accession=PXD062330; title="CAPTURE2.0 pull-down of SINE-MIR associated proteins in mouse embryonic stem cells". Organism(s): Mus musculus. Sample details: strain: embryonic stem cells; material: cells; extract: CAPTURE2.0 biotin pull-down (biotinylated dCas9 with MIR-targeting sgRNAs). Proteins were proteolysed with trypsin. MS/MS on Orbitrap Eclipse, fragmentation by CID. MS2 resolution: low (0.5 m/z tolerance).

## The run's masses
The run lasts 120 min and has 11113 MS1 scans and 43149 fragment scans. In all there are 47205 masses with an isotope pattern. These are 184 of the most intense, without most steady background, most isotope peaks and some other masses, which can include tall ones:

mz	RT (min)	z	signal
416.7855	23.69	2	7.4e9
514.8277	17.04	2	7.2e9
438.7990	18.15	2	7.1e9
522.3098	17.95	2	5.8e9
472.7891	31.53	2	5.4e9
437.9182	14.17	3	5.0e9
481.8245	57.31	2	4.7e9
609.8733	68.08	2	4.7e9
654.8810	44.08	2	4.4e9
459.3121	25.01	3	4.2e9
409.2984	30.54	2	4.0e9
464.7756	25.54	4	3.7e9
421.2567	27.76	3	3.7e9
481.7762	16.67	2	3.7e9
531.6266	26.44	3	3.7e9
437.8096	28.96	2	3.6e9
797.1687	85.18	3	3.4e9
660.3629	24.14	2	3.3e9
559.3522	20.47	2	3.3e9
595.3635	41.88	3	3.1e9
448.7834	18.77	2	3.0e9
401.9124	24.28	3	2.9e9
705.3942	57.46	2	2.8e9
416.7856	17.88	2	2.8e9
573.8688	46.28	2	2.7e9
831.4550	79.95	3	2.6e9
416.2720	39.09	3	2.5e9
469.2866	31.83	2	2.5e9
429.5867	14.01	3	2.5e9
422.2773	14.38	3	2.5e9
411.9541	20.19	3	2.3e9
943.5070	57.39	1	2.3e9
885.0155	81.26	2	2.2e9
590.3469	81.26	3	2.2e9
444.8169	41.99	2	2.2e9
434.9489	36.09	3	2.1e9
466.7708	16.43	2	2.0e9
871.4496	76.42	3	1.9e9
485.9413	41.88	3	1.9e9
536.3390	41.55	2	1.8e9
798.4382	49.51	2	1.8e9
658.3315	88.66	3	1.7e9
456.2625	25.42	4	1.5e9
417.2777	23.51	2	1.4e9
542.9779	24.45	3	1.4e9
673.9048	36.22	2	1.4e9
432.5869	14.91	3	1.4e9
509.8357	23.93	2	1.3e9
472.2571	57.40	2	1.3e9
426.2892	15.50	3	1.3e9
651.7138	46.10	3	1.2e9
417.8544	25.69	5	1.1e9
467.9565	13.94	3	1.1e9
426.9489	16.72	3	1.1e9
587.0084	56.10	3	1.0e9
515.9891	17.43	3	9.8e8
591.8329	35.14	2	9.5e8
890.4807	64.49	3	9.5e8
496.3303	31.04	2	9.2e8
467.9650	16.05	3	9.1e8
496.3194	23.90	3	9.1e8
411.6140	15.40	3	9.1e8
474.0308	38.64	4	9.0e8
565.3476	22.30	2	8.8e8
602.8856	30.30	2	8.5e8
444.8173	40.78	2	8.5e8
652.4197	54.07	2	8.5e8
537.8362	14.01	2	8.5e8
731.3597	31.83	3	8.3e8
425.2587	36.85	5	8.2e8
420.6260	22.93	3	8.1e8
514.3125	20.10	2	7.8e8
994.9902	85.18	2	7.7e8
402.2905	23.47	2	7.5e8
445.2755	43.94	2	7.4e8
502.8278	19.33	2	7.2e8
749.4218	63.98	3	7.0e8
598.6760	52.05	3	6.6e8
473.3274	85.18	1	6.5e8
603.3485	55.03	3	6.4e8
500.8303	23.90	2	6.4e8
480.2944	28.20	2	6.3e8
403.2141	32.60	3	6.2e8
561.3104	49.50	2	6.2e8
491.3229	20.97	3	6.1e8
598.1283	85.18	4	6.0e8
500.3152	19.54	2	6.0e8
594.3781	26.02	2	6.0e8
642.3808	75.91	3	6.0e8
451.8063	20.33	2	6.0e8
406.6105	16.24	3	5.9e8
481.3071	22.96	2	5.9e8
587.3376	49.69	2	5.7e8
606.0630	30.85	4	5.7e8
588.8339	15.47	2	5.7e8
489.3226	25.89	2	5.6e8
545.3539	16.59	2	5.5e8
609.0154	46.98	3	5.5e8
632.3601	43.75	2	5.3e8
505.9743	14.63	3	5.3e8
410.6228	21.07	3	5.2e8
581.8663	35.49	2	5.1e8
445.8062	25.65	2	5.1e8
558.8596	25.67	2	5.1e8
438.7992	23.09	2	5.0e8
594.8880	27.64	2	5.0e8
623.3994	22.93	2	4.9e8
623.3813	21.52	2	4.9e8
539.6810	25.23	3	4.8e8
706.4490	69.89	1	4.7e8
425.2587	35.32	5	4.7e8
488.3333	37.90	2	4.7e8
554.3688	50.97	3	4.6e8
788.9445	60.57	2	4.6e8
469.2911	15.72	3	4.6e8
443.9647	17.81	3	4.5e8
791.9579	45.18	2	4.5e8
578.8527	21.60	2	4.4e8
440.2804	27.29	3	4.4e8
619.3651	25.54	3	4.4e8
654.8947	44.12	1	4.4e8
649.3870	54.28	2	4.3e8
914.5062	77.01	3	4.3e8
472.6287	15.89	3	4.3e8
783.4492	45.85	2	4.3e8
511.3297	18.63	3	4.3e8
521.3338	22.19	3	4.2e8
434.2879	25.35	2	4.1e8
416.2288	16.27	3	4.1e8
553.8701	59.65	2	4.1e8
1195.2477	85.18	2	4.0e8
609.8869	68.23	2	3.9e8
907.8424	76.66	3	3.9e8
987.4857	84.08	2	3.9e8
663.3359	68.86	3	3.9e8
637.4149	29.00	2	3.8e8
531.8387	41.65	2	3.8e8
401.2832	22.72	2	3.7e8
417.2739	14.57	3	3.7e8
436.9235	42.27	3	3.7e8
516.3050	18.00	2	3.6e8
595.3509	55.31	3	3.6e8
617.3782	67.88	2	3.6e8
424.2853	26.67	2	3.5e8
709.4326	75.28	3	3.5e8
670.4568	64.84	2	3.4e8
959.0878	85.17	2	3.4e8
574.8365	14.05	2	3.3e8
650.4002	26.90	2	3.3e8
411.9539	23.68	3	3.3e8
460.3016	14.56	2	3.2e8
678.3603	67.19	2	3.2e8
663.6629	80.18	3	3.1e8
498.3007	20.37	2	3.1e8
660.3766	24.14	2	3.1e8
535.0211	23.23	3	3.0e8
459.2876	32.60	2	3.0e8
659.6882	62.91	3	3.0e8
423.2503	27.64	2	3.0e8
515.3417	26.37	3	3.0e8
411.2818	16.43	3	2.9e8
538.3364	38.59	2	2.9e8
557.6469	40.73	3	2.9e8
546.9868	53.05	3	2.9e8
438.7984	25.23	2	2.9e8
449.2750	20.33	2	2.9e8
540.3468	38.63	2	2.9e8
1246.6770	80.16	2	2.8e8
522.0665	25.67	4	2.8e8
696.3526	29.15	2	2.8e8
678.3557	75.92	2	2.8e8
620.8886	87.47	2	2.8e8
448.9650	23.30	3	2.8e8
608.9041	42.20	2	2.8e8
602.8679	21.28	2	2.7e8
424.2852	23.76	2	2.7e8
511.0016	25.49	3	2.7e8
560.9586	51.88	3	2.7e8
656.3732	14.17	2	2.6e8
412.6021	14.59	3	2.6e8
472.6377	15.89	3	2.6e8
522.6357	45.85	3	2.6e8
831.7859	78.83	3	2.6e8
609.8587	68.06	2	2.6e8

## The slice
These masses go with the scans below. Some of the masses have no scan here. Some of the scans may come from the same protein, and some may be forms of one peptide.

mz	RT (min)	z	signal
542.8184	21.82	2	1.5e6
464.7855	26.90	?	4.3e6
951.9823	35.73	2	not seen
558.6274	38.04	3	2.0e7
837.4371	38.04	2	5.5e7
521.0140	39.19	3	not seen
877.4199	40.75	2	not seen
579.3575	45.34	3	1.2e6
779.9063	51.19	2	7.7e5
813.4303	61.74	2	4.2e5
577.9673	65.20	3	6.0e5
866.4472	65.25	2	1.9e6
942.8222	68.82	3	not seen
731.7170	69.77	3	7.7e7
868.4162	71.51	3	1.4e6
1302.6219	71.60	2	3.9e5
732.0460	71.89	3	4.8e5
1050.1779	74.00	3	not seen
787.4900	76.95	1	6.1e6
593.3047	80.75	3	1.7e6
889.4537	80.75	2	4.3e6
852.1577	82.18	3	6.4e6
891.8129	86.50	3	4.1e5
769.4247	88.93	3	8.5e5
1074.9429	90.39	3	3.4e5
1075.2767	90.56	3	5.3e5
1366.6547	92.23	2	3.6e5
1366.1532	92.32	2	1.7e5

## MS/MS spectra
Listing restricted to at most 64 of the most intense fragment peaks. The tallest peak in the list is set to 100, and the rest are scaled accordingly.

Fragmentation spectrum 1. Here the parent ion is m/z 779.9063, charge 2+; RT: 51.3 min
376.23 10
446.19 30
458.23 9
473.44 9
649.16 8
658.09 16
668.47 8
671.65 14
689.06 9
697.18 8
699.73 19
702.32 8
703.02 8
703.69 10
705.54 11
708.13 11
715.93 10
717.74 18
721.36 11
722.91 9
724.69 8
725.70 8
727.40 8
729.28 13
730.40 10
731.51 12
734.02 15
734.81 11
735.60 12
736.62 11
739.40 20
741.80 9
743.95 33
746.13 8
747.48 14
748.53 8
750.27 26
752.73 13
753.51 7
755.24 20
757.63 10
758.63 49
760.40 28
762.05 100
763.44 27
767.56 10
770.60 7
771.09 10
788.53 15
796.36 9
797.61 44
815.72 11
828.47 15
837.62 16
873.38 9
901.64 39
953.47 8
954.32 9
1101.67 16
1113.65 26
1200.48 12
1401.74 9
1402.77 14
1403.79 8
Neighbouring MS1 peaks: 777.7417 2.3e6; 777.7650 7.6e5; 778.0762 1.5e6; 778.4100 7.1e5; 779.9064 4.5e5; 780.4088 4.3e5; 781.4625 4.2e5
First choice: [+229.1629]-EVC[+57.0215]LGIPDEAAR (98%)
Protein: Nuclear valosin-containing protein-like (Nvl, Q9DBY8)
Fragment ions: 446.19 y4; 458.23 b2; 731.51 b4; 760.40 a5; 770.60 b5-H2O; 771.09 precursor-H2O^2; 788.53 b5; 828.47 y8; 901.64 b6; 1101.67 y10; 1113.65 b8; 1200.48 y11

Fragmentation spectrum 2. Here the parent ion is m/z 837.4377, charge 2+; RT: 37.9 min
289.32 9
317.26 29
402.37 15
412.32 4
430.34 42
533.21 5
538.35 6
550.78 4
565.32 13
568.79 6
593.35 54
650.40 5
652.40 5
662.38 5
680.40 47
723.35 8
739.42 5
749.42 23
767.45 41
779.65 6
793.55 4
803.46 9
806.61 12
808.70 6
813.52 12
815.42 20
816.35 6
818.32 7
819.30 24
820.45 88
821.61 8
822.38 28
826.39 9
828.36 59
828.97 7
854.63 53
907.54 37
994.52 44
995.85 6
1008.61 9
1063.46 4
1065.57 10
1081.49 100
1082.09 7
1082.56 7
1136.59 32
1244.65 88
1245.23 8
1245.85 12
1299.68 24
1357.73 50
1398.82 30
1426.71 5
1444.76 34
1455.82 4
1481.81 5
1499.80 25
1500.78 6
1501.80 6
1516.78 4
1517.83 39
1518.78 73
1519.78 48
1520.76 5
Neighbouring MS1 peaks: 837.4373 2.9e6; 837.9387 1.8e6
First choice: [+229.1629]-SLYSSSPGGAYVTR (99%)
Protein: Vimentin (Vim, P20152)
Fragment ions: 289.32 a1; 317.26 b1; 402.37 a2; 412.32 b2-H2O; 430.34 b2; 538.35 y4; 565.32 a3; 593.35 b3; 652.40 a4; 662.38 b4-H2O; 680.40 b4; 723.35 y7; 739.42 a5; 749.42 b5-H2O; 767.45 b5; 803.46 y8-NH3; 820.45 y8; 821.61 y8+i; 826.39 a6; 828.36 precursor-H2O^2; 854.63 b6; 907.54 y9; 994.52 y10; 1008.61 b8; 1063.46 y11-H2O; 1065.57 b9; 1081.49 y11; 1136.59 b10; 1244.65 y12; 1299.68 b11; 1357.73 y13; 1398.82 b12; 1481.81 b13-H2O; 1499.80 b13; 1500.78 b13+i

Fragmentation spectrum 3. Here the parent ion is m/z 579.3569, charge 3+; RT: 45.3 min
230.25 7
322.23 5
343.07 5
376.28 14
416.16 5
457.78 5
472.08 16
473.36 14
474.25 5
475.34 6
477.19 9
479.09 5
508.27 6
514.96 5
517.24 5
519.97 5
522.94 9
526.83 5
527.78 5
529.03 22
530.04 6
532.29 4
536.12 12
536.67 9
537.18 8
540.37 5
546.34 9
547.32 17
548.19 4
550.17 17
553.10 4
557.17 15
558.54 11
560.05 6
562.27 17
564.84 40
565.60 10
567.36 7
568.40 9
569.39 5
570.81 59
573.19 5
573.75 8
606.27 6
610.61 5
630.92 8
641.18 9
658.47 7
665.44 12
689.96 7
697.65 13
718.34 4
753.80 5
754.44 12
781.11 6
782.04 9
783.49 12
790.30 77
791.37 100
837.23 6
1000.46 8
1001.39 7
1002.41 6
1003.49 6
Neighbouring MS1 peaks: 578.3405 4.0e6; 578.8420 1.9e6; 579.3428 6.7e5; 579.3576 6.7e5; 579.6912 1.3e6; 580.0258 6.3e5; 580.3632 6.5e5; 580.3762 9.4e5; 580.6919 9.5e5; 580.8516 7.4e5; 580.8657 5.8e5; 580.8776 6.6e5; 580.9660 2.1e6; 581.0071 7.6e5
First choice: [+229.1629]-LLK[+229.1629]EEGMTK[+229.1629] (99%)
Protein: a variant or close relative of Eukaryotic initiation factor 4A-III (Eif4a3, Q91VC3)
Fragment ions: 376.28 y1; 472.08 b4^2; 477.19 y2; 536.67 b5^2; 564.84 b6^2; 573.75 precursor-H2O^3; 641.18 y7^2; 665.44 y4; 697.65 y8^2

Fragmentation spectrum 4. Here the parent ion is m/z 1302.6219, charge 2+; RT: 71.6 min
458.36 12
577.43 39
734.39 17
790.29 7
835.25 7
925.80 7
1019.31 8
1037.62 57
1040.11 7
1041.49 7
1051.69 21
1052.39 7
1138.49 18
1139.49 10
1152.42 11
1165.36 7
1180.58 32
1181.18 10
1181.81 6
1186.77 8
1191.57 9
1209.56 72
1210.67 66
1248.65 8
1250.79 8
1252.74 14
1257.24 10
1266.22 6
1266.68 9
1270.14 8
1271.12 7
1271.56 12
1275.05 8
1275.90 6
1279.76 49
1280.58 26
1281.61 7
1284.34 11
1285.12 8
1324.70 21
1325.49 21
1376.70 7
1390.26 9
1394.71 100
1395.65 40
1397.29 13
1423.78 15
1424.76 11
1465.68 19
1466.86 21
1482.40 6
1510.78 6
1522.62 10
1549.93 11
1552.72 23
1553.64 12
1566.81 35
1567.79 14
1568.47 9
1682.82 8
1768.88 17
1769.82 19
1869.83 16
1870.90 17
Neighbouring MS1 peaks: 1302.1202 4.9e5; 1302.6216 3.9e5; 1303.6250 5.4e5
First choice: [+229.1629]-VEFETSEEVDATPTFDTMGLR selected as M+1 (99%)
Protein: a variant or close relative of Eukaryotic initiation factor 4A-III (Eif4a3, Q91VC3)
Fragment ions: 458.36 b2; 577.43 y5 or a3; 734.39 b4; 835.25 b5; 1037.62 y9; 1051.69 b7; 1138.49 y10; 1139.49 y10+i; 1180.58 b8; 1191.57 y11-H2O; 1209.56 y11; 1210.67 y11+i; 1279.76 b9; 1280.58 b9+i; 1324.70 y12; 1376.70 b10-H2O; 1394.71 b10; 1395.65 b10+i; 1423.78 y13; 1424.76 y13+i; 1465.68 b11; 1466.86 b11+i; 1552.72 y14; 1553.64 y14+i; 1566.81 b12; 1567.79 b12+i; 1768.88 y16; 1769.82 y16+i; 1869.83 y17; 1870.90 y17+i

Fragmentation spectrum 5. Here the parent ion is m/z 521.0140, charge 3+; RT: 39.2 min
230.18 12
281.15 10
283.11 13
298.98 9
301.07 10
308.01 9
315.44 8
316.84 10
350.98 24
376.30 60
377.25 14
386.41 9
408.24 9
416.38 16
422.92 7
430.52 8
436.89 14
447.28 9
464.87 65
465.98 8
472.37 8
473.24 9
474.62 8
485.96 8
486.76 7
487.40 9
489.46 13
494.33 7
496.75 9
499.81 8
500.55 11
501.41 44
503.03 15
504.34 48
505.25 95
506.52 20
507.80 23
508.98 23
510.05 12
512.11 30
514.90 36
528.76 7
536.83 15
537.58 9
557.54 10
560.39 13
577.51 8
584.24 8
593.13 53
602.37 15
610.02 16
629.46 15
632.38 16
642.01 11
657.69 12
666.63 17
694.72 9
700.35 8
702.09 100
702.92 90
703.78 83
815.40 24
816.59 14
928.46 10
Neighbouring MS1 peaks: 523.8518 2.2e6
First choice: [+229.1629]-LK[+229.1629]ATEAIK[+229.1629] (99%)
Protein: Treacle protein (Tcof1, O08784)
Fragment ions: 315.44 a1; 350.98 b2^2; 376.30 y1; 377.25 y1+i; 386.41 b3^2; 436.89 b4^2; 472.37 y2-NH3; 489.46 y2; 501.41 b5^2; 536.83 b6^2; 560.39 y3; 593.13 b7^2; 610.02 y7^2; 700.35 b2

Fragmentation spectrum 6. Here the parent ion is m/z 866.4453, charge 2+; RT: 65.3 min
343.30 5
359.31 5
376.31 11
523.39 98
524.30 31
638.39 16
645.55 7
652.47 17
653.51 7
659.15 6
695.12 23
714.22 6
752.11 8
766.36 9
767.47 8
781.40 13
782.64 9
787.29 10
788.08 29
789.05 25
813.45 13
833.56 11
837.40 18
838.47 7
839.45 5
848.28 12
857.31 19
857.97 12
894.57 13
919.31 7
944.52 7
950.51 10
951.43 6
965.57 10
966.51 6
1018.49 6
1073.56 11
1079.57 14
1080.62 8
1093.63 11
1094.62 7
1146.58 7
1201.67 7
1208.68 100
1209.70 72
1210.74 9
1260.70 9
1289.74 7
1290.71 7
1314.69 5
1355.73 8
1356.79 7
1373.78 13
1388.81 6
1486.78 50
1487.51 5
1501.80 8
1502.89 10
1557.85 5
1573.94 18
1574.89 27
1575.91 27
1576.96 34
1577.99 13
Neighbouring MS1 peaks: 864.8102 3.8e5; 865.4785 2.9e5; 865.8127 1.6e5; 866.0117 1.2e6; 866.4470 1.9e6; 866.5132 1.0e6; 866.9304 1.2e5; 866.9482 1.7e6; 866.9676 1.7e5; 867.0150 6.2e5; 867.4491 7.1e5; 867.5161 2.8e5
First choice: [+229.1629]-ELNQVMEQLGDAR (99%)
Protein: Structural maintenance of chromosomes protein 1A (Smc1a, Q9CU62)
Fragment ions: 343.30 y3-H2O; 359.31 b1; 714.22 b4; 813.45 b5; 857.31 precursor-H2O^2; 919.31 y8; 944.52 b6; 1018.49 y9; 1073.56 b7; 1146.58 y10; 1201.67 b8; 1260.70 y11; 1314.69 b9; 1355.73 y12-H2O; 1373.78 y12; 1486.78 b11; 1557.85 b12

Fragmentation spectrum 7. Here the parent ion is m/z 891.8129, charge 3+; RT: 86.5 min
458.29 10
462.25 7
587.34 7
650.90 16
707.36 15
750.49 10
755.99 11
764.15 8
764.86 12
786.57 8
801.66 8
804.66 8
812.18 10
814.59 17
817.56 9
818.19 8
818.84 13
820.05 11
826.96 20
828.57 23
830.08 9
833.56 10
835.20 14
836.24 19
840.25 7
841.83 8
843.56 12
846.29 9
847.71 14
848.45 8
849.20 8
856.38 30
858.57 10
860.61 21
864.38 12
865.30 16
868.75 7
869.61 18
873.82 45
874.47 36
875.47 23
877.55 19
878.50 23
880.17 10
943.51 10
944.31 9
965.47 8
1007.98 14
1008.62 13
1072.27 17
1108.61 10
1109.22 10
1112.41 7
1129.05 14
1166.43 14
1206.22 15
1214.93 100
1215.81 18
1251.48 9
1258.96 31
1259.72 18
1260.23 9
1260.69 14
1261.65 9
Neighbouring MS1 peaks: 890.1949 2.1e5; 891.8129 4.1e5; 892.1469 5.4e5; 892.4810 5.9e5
First choice: [+229.1629]-IDEINK[+229.1629]ELNQVMEQLGDAR (99%)
Protein: Structural maintenance of chromosomes protein 1A (Smc1a, Q9CU62)
Fragment ions: 458.29 b2; 587.34 b3; 650.90 b7^2; 814.59 b5; 828.57 b10^2; 943.51 b12^2; 1007.98 b13^2; 1072.27 b14^2; 1108.61 y17^2; 1166.43 y18^2; 1214.93 b17^2

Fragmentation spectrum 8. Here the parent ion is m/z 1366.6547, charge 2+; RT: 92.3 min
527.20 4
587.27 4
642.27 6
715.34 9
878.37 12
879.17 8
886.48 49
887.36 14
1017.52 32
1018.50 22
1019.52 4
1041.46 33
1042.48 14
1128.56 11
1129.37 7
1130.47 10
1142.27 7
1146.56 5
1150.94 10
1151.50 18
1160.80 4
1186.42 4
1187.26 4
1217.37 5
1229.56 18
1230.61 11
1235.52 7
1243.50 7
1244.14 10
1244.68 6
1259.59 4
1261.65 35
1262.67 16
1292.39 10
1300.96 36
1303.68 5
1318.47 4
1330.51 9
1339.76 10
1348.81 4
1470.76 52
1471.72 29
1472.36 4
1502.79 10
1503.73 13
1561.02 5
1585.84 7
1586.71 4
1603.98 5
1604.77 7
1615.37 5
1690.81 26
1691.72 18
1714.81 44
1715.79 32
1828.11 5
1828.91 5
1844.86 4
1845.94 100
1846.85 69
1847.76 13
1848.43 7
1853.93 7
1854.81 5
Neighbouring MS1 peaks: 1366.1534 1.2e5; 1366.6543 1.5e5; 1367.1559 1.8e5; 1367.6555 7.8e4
First choice: [+229.1629]-DIEQYYSTQIDEMPMNLADLI selected as M+1 (99%)
Protein: a variant or close relative of Eukaryotic initiation factor 4A-III (Eif4a3, Q91VC3)
Fragment ions: 587.27 b3; 715.34 b4; 878.37 b5; 879.17 b5+i; 886.48 y8; 887.36 y8+i; 1017.52 y9; 1018.50 y9+i; 1041.46 b6; 1042.48 b6+i; 1128.56 b7; 1129.37 b7+i; 1146.56 y10; 1229.56 b8; 1230.61 b8+i; 1243.50 y11-H2O; 1261.65 y11; 1262.67 y11+i; 1339.76 b9-H2O; 1470.76 b10; 1471.72 b10+i; 1502.79 y13; 1690.81 y15; 1691.72 y15+i; 1714.81 b12; 1715.79 b12+i; 1845.94 b13; 1846.85 b13+i; 1853.93 y16; 1854.81 y16+i

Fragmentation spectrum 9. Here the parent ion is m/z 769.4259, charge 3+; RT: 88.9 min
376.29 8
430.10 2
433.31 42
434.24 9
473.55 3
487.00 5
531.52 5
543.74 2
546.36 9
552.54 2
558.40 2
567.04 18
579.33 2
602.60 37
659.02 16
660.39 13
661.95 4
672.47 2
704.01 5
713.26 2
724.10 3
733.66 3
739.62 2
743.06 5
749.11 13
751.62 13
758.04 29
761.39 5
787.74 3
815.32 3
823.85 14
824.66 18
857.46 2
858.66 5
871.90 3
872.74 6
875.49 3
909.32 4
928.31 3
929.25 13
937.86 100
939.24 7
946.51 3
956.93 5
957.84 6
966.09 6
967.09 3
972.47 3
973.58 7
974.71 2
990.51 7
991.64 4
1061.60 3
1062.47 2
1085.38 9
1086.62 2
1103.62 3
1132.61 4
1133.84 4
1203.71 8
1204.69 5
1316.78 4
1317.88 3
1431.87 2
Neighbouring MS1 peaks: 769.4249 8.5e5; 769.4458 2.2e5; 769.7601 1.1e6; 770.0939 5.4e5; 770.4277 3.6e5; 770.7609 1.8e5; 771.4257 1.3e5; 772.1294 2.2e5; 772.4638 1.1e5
First choice: [+229.1629]-FVLDEIDAALDNTNIGK[+229.1629] (99%)
Protein: Structural maintenance of chromosomes protein 1A (Smc1a, Q9CU62)
Fragment ions: 376.29 y1; 433.31 y2; 434.24 y2+i; 546.36 y3; 552.54 y8^2; 567.04 b8^2; 602.60 b9^2; 659.02 b10^2; 660.39 y4; 761.39 y5; 823.85 b13^2; 857.46 y6-H2O; 871.90 b14-H2O^2; 875.49 y6; 937.86 b15^2; 946.51 b6; 990.51 y7; 991.64 y7+i; 1061.60 b7; 1062.47 b7+i; 1103.62 y8; 1132.61 b8; 1203.71 b9; 1204.69 b9+i; 1316.78 b10; 1317.88 b10+i; 1431.87 b11

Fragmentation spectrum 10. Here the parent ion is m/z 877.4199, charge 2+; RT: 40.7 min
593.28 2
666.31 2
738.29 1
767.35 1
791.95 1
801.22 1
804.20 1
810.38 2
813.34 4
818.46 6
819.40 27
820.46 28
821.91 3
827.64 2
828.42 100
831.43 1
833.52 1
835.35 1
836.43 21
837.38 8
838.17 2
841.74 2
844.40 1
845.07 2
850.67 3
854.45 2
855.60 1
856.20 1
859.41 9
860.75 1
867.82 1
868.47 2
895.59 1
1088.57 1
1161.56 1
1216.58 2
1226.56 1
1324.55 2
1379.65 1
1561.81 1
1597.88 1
Compared with scan 2, this peptide measures about 79.96 Da heavier. Recurring here: that scan's b3 and y8. Shifted by that mass: that scan's b10 to 1216.58, b11 to 1379.65.
First choice: [+229.1629]-SLYSSS[+79.9663]PGGAYVTR (70%); or other (30%)
Protein: Vimentin (Vim, P20152), if the peptide is right
Fragment ions: 593.28 b3; 666.31 y6; 820.46 y8; 828.42 precursor-H3PO4^2; 836.43 b6-H3PO4; 837.38 b6-H3PO4+i; 868.47 precursor-H2O^2; 1216.58 b10; 1226.56 y12-H3PO4; 1379.65 b11

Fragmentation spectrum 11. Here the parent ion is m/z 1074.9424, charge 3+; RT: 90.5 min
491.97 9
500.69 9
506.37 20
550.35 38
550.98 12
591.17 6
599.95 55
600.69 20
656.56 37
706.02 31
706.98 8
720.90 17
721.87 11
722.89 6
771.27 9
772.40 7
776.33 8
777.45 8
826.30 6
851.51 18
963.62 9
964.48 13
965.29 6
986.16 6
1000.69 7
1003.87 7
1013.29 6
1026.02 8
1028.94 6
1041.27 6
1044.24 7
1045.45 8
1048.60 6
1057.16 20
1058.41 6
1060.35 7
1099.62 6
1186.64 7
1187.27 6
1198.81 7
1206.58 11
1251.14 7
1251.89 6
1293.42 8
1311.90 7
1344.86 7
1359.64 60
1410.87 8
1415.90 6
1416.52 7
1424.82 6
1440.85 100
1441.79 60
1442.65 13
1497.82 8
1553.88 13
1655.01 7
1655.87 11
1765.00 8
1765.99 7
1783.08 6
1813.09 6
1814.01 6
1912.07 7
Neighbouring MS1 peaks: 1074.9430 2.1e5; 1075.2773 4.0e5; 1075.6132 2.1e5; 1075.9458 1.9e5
First choice: [+229.1629]-YLPPATQVVLVSATLPHEILEMTNK[+229.1629] (99%)
Protein: a variant or close relative of Eukaryotic initiation factor 4A-III (Eif4a3, Q91VC3)
Fragment ions: 506.37 b2; 550.35 b8^2; 599.95 b9^2; 656.56 b10^2; 706.02 b11^2; 720.90 y10^2; 777.45 y11^2; 851.51 y5; 964.48 y6; 965.29 y6+i; 1013.29 y16^2; 1099.62 b8; 1186.64 b20^2; 1198.81 b9; 1206.58 y8; 1251.14 b21^2; 1311.90 b10; 1359.64 y23^2; 1410.87 b11; 1440.85 y10; 1441.79 y10+i; 1497.82 b12; 1553.88 y11; 1655.01 y12; 1765.00 b15-H2O; 1765.99 b15-H2O+i; 1783.08 b15; 1813.09 y14; 1814.01 y14+i; 1912.07 y15

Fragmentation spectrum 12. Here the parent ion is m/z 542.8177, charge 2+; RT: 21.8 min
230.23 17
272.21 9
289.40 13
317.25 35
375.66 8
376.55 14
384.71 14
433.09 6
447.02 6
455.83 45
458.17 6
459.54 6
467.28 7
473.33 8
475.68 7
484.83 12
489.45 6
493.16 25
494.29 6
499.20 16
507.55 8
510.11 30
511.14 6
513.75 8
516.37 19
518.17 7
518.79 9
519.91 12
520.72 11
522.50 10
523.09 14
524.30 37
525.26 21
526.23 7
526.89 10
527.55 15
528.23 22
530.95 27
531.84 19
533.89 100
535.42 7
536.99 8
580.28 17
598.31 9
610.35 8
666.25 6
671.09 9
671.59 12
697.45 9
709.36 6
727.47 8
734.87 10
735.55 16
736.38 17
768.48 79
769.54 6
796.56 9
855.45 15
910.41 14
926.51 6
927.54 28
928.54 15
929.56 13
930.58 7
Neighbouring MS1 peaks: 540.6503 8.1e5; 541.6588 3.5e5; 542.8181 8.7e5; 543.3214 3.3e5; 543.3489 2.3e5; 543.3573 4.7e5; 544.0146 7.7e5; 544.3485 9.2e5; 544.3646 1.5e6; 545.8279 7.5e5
First choice: [+229.1629]-SPPVSVNR (99%)
Protein: Treacle protein (Tcof1, O08784)
Fragment ions: 272.21 y2-NH3; 289.40 y2 or a1; 317.25 b1; 384.71 y7^2; 458.17 y4-NH3; 533.89 precursor-H2O^2; 610.35 b4; 671.59 y6; 697.45 b5; 768.48 y7; 769.54 y7+i; 796.56 b6; 910.41 b7

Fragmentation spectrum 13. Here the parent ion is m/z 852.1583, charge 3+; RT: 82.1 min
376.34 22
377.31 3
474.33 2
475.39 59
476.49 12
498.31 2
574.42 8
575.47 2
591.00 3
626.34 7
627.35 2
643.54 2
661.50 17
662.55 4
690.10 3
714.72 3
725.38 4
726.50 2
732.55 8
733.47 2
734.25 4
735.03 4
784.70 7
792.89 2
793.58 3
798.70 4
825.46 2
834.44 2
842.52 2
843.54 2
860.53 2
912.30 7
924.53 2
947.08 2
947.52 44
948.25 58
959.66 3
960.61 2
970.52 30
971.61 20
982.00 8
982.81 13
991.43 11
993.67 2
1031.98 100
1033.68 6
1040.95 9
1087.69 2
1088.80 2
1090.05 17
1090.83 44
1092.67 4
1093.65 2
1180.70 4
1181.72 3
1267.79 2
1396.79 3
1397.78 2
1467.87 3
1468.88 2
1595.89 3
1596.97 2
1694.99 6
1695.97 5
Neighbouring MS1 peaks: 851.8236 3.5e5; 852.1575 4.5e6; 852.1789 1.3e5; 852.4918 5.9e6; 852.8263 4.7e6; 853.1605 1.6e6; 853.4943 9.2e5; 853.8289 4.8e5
First choice: [+229.1629]-LLEQAWPLSEAQVQASVVK[+229.1629] (99%)
Protein: Treacle protein (Tcof1, O08784)
Fragment ions: 376.34 y1; 377.31 y1+i; 475.39 y2; 476.49 y2+i; 574.42 y3; 575.47 y3+i; 643.54 y4-H2O; 661.50 y4; 662.55 y4+i; 690.10 b10-H2O^2; 725.38 b11-H2O^2; 732.55 y5; 733.47 y5+i; 792.89 y13^2; 798.70 b12^2; 860.53 y6; 947.52 b15^2; 959.66 y7; 960.61 y7+i; 970.52 b6; 971.61 b6+i; 982.00 b16-H2O^2; 991.43 b16^2; 1031.98 b17-H2O^2; 1040.95 b17^2; 1087.69 y8; 1090.05 b18^2; 1180.70 b8; 1181.72 b8+i; 1267.79 b9; 1396.79 b10; 1397.78 b10+i; 1467.87 b11; 1468.88 b11+i; 1595.89 b12; 1596.97 b12+i; 1694.99 b13; 1695.97 b13+i

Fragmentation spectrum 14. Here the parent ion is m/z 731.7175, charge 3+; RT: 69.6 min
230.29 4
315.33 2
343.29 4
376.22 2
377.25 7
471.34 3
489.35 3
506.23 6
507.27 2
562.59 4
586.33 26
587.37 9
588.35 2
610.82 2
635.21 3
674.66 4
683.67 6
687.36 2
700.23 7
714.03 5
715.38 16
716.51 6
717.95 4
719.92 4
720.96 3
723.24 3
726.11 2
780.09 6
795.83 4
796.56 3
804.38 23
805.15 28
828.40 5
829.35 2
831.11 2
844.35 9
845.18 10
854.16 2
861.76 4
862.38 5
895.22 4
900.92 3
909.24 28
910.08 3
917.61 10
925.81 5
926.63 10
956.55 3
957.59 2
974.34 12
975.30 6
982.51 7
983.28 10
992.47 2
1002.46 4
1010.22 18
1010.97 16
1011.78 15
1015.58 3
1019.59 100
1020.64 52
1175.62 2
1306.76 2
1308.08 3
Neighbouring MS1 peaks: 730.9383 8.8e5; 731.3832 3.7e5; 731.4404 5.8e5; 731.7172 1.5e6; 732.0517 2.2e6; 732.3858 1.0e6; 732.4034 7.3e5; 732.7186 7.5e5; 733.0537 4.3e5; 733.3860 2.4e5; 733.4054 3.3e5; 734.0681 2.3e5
First choice: [+229.1629]-LQDEIQNMK[+229.1629]EEMAR (99%)
Protein: Vimentin (Vim, P20152)
Fragment ions: 315.33 a1; 343.29 b1; 377.25 y3; 471.34 b2; 506.23 y4; 507.27 y4+i; 562.59 y7^2; 586.33 b3; 587.37 b3+i; 635.21 y5; 715.38 b4; 716.51 b4+i; 780.09 b9^2; 804.38 y11^2; 828.40 b5; 829.35 b5+i; 844.35 b10^2; 909.24 b11^2; 956.55 b6; 974.34 b12^2 or y6-H2O; 992.47 y6; 1010.22 b13^2

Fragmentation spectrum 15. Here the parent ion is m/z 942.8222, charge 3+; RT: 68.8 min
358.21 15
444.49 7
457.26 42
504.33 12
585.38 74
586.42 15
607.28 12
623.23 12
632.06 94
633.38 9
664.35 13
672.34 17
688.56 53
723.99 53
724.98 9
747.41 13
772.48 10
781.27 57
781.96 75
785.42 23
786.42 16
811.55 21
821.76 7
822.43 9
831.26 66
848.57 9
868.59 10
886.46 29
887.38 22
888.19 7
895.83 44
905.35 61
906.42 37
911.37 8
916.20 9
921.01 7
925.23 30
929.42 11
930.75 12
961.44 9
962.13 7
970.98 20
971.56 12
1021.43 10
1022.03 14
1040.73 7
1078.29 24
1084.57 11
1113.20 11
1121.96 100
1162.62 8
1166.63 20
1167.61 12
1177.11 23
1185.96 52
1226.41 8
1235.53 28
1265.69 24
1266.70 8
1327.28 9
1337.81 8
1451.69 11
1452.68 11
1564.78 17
First choice: [+229.1629]-QVQSLTC[+47.9847]EVDALK[+229.1629]GTNESLER (85%); or other (15%)
Protein: Vimentin (Vim, P20152)
Fragment ions: 358.21 b1; 457.26 b2; 504.33 y4; 585.38 b3; 586.42 b3+i; 632.06 y9^2; 633.38 y5; 672.34 b4; 688.56 y10^2; 723.99 y11^2; 747.41 y6; 772.48 y12-H2O^2; 781.27 y12^2; 785.42 b5; 831.26 y13^2; 886.46 b6; 895.83 y14^2; 905.35 y8; 906.42 y8+i; 961.44 b13^2; 970.98 y15^2; 1021.43 y16^2; 1040.73 b15^2; 1078.29 y17^2; 1121.96 y18^2; 1166.63 b8; 1167.61 b8+i; 1185.96 y19^2; 1235.53 y20^2; 1265.69 b9; 1266.70 b9+i; 1451.69 b11; 1452.68 b11+i; 1564.78 b12

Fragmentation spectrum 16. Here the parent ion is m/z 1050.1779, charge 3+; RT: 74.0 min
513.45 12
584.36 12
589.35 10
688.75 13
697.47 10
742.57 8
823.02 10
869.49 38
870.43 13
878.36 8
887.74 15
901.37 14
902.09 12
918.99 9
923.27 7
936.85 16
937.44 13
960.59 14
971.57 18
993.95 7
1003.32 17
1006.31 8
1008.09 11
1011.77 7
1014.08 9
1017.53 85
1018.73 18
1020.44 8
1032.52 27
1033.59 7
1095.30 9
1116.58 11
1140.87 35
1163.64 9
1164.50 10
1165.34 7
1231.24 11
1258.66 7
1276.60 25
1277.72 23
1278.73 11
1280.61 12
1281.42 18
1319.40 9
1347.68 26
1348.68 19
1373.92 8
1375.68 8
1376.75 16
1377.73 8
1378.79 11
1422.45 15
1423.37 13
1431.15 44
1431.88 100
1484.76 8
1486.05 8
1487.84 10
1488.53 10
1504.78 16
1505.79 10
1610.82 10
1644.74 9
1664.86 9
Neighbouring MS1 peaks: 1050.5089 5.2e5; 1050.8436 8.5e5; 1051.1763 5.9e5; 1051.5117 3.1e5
First choice: [+229.1629]-GLLALGDYMNVQC[+57.0215]HAC[+57.0215]VGGTNVGEDIR (99%)
Protein: a variant or close relative of Eukaryotic initiation factor 4A-III (Eif4a3, Q91VC3)
Fragment ions: 513.45 b3; 584.36 b4; 589.35 y5; 697.47 b5; 823.02 y15^2; 869.49 b7; 870.43 b7+i; 901.37 b14^2; 937.44 b15^2; 960.59 y9; 993.95 y18^2; 1008.09 b16-H2O^2; 1017.53 y10; 1018.73 y10+i; 1032.52 b8; 1033.59 b8+i; 1095.30 b18^2; 1116.58 y11; 1140.87 y20^2; 1163.64 b9; 1231.24 b21^2; 1258.66 y12-H2O; 1276.60 y12; 1280.61 b22^2; 1347.68 y13; 1348.68 y13+i; 1373.92 b24^2; 1376.75 b11; 1377.73 b11+i; 1431.15 b25^2; 1431.88 y26^2; 1484.76 y14; 1487.84 b26^2 or b12-NH3; 1504.78 b12; 1505.79 b12+i; 1644.74 y15; 1664.86 b13

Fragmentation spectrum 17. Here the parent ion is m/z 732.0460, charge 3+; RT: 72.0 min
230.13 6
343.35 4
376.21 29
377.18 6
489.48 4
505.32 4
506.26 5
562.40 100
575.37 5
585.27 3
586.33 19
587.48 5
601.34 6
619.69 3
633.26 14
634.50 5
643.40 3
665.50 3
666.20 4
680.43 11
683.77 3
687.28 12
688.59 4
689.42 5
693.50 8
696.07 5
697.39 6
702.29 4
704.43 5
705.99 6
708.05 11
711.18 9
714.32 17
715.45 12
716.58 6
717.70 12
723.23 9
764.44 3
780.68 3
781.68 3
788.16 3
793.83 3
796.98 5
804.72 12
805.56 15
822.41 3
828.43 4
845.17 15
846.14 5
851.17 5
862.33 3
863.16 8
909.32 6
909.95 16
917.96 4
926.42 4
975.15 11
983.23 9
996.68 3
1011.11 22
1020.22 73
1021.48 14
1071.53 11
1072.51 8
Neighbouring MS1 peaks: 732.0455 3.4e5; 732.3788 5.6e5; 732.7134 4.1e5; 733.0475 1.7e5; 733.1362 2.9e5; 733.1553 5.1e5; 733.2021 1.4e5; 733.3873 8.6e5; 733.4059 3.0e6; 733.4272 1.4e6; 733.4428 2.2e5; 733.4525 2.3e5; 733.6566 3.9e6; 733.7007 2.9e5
Compared with scan 14, the neutral mass is about 0.99 Da heavier. Recurring here: that scan's b1, b3, b5, y4, y7^2 and y11^2.
First choice: [+229.1629]-LQDEIQN[+0.9840]MK[+229.1629]EEMAR (95%)
Protein: Vimentin (Vim, P20152)
Fragment ions: 343.35 b1; 506.26 y4; 562.40 y7^2; 586.33 b3; 587.48 b3+i; 697.39 b4-H2O; 804.72 y11^2; 828.43 b5; 845.17 b10^2; 909.95 b11^2; 926.42 y13^2; 975.15 b12^2; 1071.53 b7; 1072.51 b7+i

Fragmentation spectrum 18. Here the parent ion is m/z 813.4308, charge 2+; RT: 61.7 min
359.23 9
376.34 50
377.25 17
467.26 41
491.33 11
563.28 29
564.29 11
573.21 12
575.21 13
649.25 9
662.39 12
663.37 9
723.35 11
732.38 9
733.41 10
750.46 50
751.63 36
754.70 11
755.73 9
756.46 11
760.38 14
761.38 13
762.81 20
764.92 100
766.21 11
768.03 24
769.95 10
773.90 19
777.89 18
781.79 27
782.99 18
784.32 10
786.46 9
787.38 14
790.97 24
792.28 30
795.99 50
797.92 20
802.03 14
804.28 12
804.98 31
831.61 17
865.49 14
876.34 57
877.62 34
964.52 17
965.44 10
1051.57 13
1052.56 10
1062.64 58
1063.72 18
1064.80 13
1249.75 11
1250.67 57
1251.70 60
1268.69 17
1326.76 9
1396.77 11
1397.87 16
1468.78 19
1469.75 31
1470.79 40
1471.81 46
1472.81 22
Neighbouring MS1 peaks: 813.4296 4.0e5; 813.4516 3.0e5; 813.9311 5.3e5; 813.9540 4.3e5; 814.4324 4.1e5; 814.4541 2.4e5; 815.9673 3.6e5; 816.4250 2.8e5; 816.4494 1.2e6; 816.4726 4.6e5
First choice: [+229.1629]-ESEGGWFIDK[+229.1629] (90%)
Protein: Nuclear valosin-containing protein-like (Nvl, Q9DBY8)
Fragment ions: 359.23 b1; 376.34 y1; 377.25 y1+i; 491.33 y2; 575.21 b3; 733.41 y4-H2O; 1051.57 y7; 1052.56 y7+i; 1249.75 y9-H2O; 1250.67 b9

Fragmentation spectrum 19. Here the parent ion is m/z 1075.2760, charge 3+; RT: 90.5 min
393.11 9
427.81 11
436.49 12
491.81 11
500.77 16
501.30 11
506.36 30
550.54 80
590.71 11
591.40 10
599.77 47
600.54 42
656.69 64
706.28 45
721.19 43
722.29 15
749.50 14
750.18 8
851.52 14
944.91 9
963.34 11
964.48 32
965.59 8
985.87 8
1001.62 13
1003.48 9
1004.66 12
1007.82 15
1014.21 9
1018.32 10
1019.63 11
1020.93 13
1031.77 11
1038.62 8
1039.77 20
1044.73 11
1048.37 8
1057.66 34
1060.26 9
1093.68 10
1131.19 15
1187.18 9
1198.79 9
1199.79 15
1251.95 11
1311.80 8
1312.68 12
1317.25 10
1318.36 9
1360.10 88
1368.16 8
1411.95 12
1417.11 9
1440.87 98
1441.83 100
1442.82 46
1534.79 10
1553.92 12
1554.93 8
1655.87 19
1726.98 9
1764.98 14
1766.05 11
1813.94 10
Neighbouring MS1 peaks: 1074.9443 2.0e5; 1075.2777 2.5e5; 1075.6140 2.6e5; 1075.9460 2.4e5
First choice: [+229.1629]-YLPPATQ[+0.9840]VVLVSATLPHEILEMTNK[+229.1629] (40%); or [+229.1629]-YLPPATQVVLVSATLPHEILEMTNK[+229.1629] selected as M+1 (30%); or other (30%)
Deamidation and a 13C precursor both add about 1 Da.
Protein: a variant or close relative of Eukaryotic initiation factor 4A-III (Eif4a3, Q91VC3), if the peptide is right
Fragment ions, taking the likeliest candidate: 501.30 b7^2; 506.36 b2; 591.40 y3; 721.19 y10^2; 750.18 b12^2; 851.52 y5; 944.91 y24^3; 964.48 y6; 965.59 y6+i; 1001.62 b7; 1187.18 b20^2; 1199.79 b9; 1251.95 b21^2; 1312.68 b10; 1317.25 b22^2; 1360.10 y23^2; 1368.16 b23^2; 1411.95 b11; 1440.87 y10; 1441.83 y10+i; 1553.92 y11; 1554.93 y11+i

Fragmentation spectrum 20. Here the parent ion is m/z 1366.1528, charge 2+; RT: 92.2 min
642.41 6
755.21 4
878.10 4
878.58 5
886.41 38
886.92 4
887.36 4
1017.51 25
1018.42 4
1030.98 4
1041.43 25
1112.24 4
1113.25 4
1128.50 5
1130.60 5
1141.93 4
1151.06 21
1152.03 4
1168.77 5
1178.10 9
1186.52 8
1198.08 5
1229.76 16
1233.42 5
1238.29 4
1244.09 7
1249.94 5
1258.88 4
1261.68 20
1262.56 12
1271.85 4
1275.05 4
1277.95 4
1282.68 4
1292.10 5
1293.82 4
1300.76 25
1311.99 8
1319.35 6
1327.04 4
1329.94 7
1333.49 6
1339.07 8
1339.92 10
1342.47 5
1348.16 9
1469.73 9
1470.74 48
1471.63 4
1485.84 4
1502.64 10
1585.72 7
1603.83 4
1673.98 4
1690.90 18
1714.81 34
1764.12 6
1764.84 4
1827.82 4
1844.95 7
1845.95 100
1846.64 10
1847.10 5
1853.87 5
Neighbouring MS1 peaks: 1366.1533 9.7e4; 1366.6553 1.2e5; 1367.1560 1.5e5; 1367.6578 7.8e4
First choice: [+229.1629]-DIEQYYSTQIDEMPMNLADLI (90%)
Protein: a variant or close relative of Eukaryotic initiation factor 4A-III (Eif4a3, Q91VC3)
Fragment ions: 878.58 b5; 886.41 y8; 1017.51 y9; 1018.42 y9+i; 1041.43 b6; 1229.76 b8; 1261.68 y11; 1262.56 y11+i; 1470.74 b10; 1471.63 b10+i; 1485.84 y13-NH3; 1502.64 y13; 1603.83 y14; 1690.90 y15; 1714.81 b12; 1827.82 b13-H2O; 1845.95 b13; 1853.87 y16

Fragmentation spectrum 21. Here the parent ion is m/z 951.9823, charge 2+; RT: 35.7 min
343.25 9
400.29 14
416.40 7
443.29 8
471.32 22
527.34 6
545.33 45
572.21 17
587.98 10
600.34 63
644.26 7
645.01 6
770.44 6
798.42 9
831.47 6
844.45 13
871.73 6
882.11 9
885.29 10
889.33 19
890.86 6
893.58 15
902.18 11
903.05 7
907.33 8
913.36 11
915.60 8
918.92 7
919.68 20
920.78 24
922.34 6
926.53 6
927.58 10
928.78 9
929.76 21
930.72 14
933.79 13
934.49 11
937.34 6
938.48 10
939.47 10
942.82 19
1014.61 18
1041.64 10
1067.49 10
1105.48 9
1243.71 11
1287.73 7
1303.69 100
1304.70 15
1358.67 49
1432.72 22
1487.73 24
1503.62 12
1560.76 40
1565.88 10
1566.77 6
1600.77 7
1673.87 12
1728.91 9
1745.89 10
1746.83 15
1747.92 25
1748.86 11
First choice: [+229.1629]-LGAEPTSETQDELQR (99%)
Protein: Nuclear valosin-containing protein-like (Nvl, Q9DBY8)
Fragment ions: 343.25 b1; 400.29 b2; 416.40 y3; 443.29 a3; 471.32 b3; 527.34 y4-H2O; 545.33 y4; 600.34 b4; 798.42 b6; 889.33 y7; 942.82 precursor-H2O^2; 1014.61 b8; 1105.48 y9; 1243.71 b10; 1303.69 y11; 1304.70 y11+i; 1358.67 b11; 1432.72 y12; 1487.73 b12; 1503.62 y13; 1560.76 y14; 1600.77 b13; 1728.91 b14

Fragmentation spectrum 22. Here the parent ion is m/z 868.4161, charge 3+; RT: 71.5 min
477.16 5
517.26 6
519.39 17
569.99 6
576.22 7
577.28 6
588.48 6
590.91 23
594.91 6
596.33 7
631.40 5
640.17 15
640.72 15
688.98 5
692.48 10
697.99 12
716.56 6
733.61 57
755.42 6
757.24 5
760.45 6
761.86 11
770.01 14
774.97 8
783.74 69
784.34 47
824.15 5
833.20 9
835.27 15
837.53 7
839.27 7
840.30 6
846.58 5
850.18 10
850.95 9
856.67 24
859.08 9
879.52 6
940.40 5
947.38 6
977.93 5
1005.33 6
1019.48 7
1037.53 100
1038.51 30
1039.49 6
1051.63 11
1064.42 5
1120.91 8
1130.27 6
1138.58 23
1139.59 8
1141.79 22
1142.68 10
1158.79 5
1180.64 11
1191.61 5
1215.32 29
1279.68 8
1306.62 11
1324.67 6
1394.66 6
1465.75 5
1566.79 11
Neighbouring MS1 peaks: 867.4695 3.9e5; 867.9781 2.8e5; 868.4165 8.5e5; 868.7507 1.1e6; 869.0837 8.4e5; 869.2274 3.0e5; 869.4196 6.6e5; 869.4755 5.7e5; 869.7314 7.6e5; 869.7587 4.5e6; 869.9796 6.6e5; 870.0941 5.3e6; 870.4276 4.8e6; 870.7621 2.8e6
First choice: [+229.1629]-VEFETSEEVDATPTFDTMGLR (99%)
Protein: a variant or close relative of Eukaryotic initiation factor 4A-III (Eif4a3, Q91VC3)
Fragment ions: 519.39 y9^2; 569.99 y10^2; 590.91 b8^2; 596.33 y11-H2O^2; 688.98 b10-H2O^2; 692.48 y6; 697.99 b10^2; 733.61 b11^2; 774.97 b12-H2O^2; 783.74 b12^2; 940.40 y8; 1019.48 y9-H2O; 1037.53 y9; 1038.51 y9+i; 1051.63 b7; 1130.27 b18^2; 1138.58 y10; 1139.59 y10+i; 1158.79 b19^2; 1180.64 b8; 1191.61 y11-H2O; 1215.32 b20^2; 1279.68 b9; 1306.62 y12-H2O; 1324.67 y12; 1394.66 b10; 1465.75 b11; 1566.79 b12

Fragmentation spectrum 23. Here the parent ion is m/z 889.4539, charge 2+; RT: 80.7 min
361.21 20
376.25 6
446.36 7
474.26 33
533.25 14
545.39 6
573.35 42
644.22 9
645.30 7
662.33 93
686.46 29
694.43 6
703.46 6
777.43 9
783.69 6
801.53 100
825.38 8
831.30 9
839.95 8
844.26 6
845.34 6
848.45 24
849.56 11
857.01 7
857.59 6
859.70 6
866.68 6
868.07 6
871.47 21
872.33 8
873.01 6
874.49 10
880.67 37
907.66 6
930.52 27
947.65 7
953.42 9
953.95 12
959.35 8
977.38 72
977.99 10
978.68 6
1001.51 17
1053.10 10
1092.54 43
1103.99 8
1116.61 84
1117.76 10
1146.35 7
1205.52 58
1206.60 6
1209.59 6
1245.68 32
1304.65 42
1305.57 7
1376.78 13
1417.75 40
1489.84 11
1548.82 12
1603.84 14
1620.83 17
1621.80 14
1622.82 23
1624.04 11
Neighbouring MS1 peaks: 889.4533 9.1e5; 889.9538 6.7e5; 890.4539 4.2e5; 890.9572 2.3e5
First choice: [+229.1629]-MLVLDEADEMLNR (99%)
Protein: a variant or close relative of Eukaryotic initiation factor 4A-III (Eif4a3, Q91VC3)
Fragment ions: 361.21 b1; 446.36 a2; 474.26 b2; 533.25 y4; 545.39 a3; 573.35 b3; 662.33 y5; 686.46 b4; 777.43 y6; 801.53 b5; 831.30 y7-NH3; 848.45 y7; 849.56 y7+i; 880.67 precursor-H2O^2; 930.52 b6; 959.35 y8-H2O; 977.38 y8; 1001.51 b7; 1092.54 y9; 1116.61 b8; 1117.76 b8+i; 1205.52 y10; 1206.60 y10+i; 1245.68 b9; 1304.65 y11; 1305.57 y11+i; 1376.78 b10; 1417.75 y12; 1489.84 b11; 1603.84 b12

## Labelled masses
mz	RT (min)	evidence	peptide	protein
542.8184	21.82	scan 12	[+229.1629]-SPPVSVNR	Tcof1
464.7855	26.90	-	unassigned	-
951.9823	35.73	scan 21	[+229.1629]-LGAEPTSETQDELQR	Nvl
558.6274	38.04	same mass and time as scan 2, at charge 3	[+229.1629]-SLYSSSPGGAYVTR	Vim
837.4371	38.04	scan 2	[+229.1629]-SLYSSSPGGAYVTR	Vim
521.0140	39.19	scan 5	[+229.1629]-LK[+229.1629]ATEAIK[+229.1629]	Tcof1
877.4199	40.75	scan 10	[+229.1629]-SLYSSS[+79.9663]PGGAYVTR (uncertain)	Vim, if the peptide is right
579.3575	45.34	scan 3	[+229.1629]-LLK[+229.1629]EEGMTK[+229.1629]	a variant or close relative of Eif4a3
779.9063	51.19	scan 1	[+229.1629]-EVC[+57.0215]LGIPDEAAR	Nvl
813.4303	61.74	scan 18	[+229.1629]-ESEGGWFIDK[+229.1629]	Nvl
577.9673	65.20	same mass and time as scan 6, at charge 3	[+229.1629]-ELNQVMEQLGDAR	Smc1a
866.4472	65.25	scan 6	[+229.1629]-ELNQVMEQLGDAR	Smc1a
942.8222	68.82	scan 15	[+229.1629]-QVQSLTC[+47.9847]EVDALK[+229.1629]GTNESLER	Vim
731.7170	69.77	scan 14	[+229.1629]-LQDEIQNMK[+229.1629]EEMAR	Vim
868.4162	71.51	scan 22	[+229.1629]-VEFETSEEVDATPTFDTMGLR	a variant or close relative of Eif4a3
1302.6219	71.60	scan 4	[+229.1629]-VEFETSEEVDATPTFDTMGLR selected as M+1	a variant or close relative of Eif4a3
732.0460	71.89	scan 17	[+229.1629]-LQDEIQN[+0.9840]MK[+229.1629]EEMAR	Vim
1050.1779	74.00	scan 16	[+229.1629]-GLLALGDYMNVQC[+57.0215]HAC[+57.0215]VGGTNVGEDIR	a variant or close relative of Eif4a3
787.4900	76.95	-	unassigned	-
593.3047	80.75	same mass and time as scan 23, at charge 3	[+229.1629]-MLVLDEADEMLNR	a variant or close relative of Eif4a3
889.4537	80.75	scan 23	[+229.1629]-MLVLDEADEMLNR	a variant or close relative of Eif4a3
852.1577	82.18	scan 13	[+229.1629]-LLEQAWPLSEAQVQASVVK[+229.1629]	Tcof1
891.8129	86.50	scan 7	[+229.1629]-IDEINK[+229.1629]ELNQVMEQLGDAR	Smc1a
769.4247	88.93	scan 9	[+229.1629]-FVLDEIDAALDNTNIGK[+229.1629]	Smc1a
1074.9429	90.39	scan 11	[+229.1629]-YLPPATQVVLVSATLPHEILEMTNK[+229.1629]	a variant or close relative of Eif4a3
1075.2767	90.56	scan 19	[+229.1629]-YLPPATQ[+0.9840]VVLVSATLPHEILEMTNK[+229.1629] (only a guess)	a variant or close relative of Eif4a3, if the peptide is right
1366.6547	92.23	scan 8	[+229.1629]-DIEQYYSTQIDEMPMNLADLI selected as M+1	a variant or close relative of Eif4a3
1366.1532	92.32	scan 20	[+229.1629]-DIEQYYSTQIDEMPMNLADLI	a variant or close relative of Eif4a3

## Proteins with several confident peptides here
- Scans 1, 18 and 21: 3 peptides of Nuclear valosin-containing protein-like (Nvl, Q9DBY8). These scans cover residues 167-176, 428-439 and 515-529 of its 855 residues.
- Scans 2, 14, 15 and 17: 3 peptides of Vimentin (Vim, P20152). These scans cover residues 51-64, 322-342 and 365-378 of its 466 residues. Scan 10 may belong here too.
- Scans 3, 4, 8, 11, 16, 20, 22 and 23: 6 peptides of Eukaryotic initiation factor 4A-III (Eif4a3, Q91VC3) or of its close relatives. Scan 19 may belong here too.
- Scans 5, 12 and 13: 3 peptides of Treacle protein (Tcof1, O08784). These scans cover residues 843-850, 1143-1161 and 1172-1179 of its 1320 residues.
- Scans 6, 7 and 9: 3 peptides of Structural maintenance of chromosomes protein 1A (Smc1a, Q9CU62). These scans cover residues 470-488 and 1153-1169 of its 1233 residues.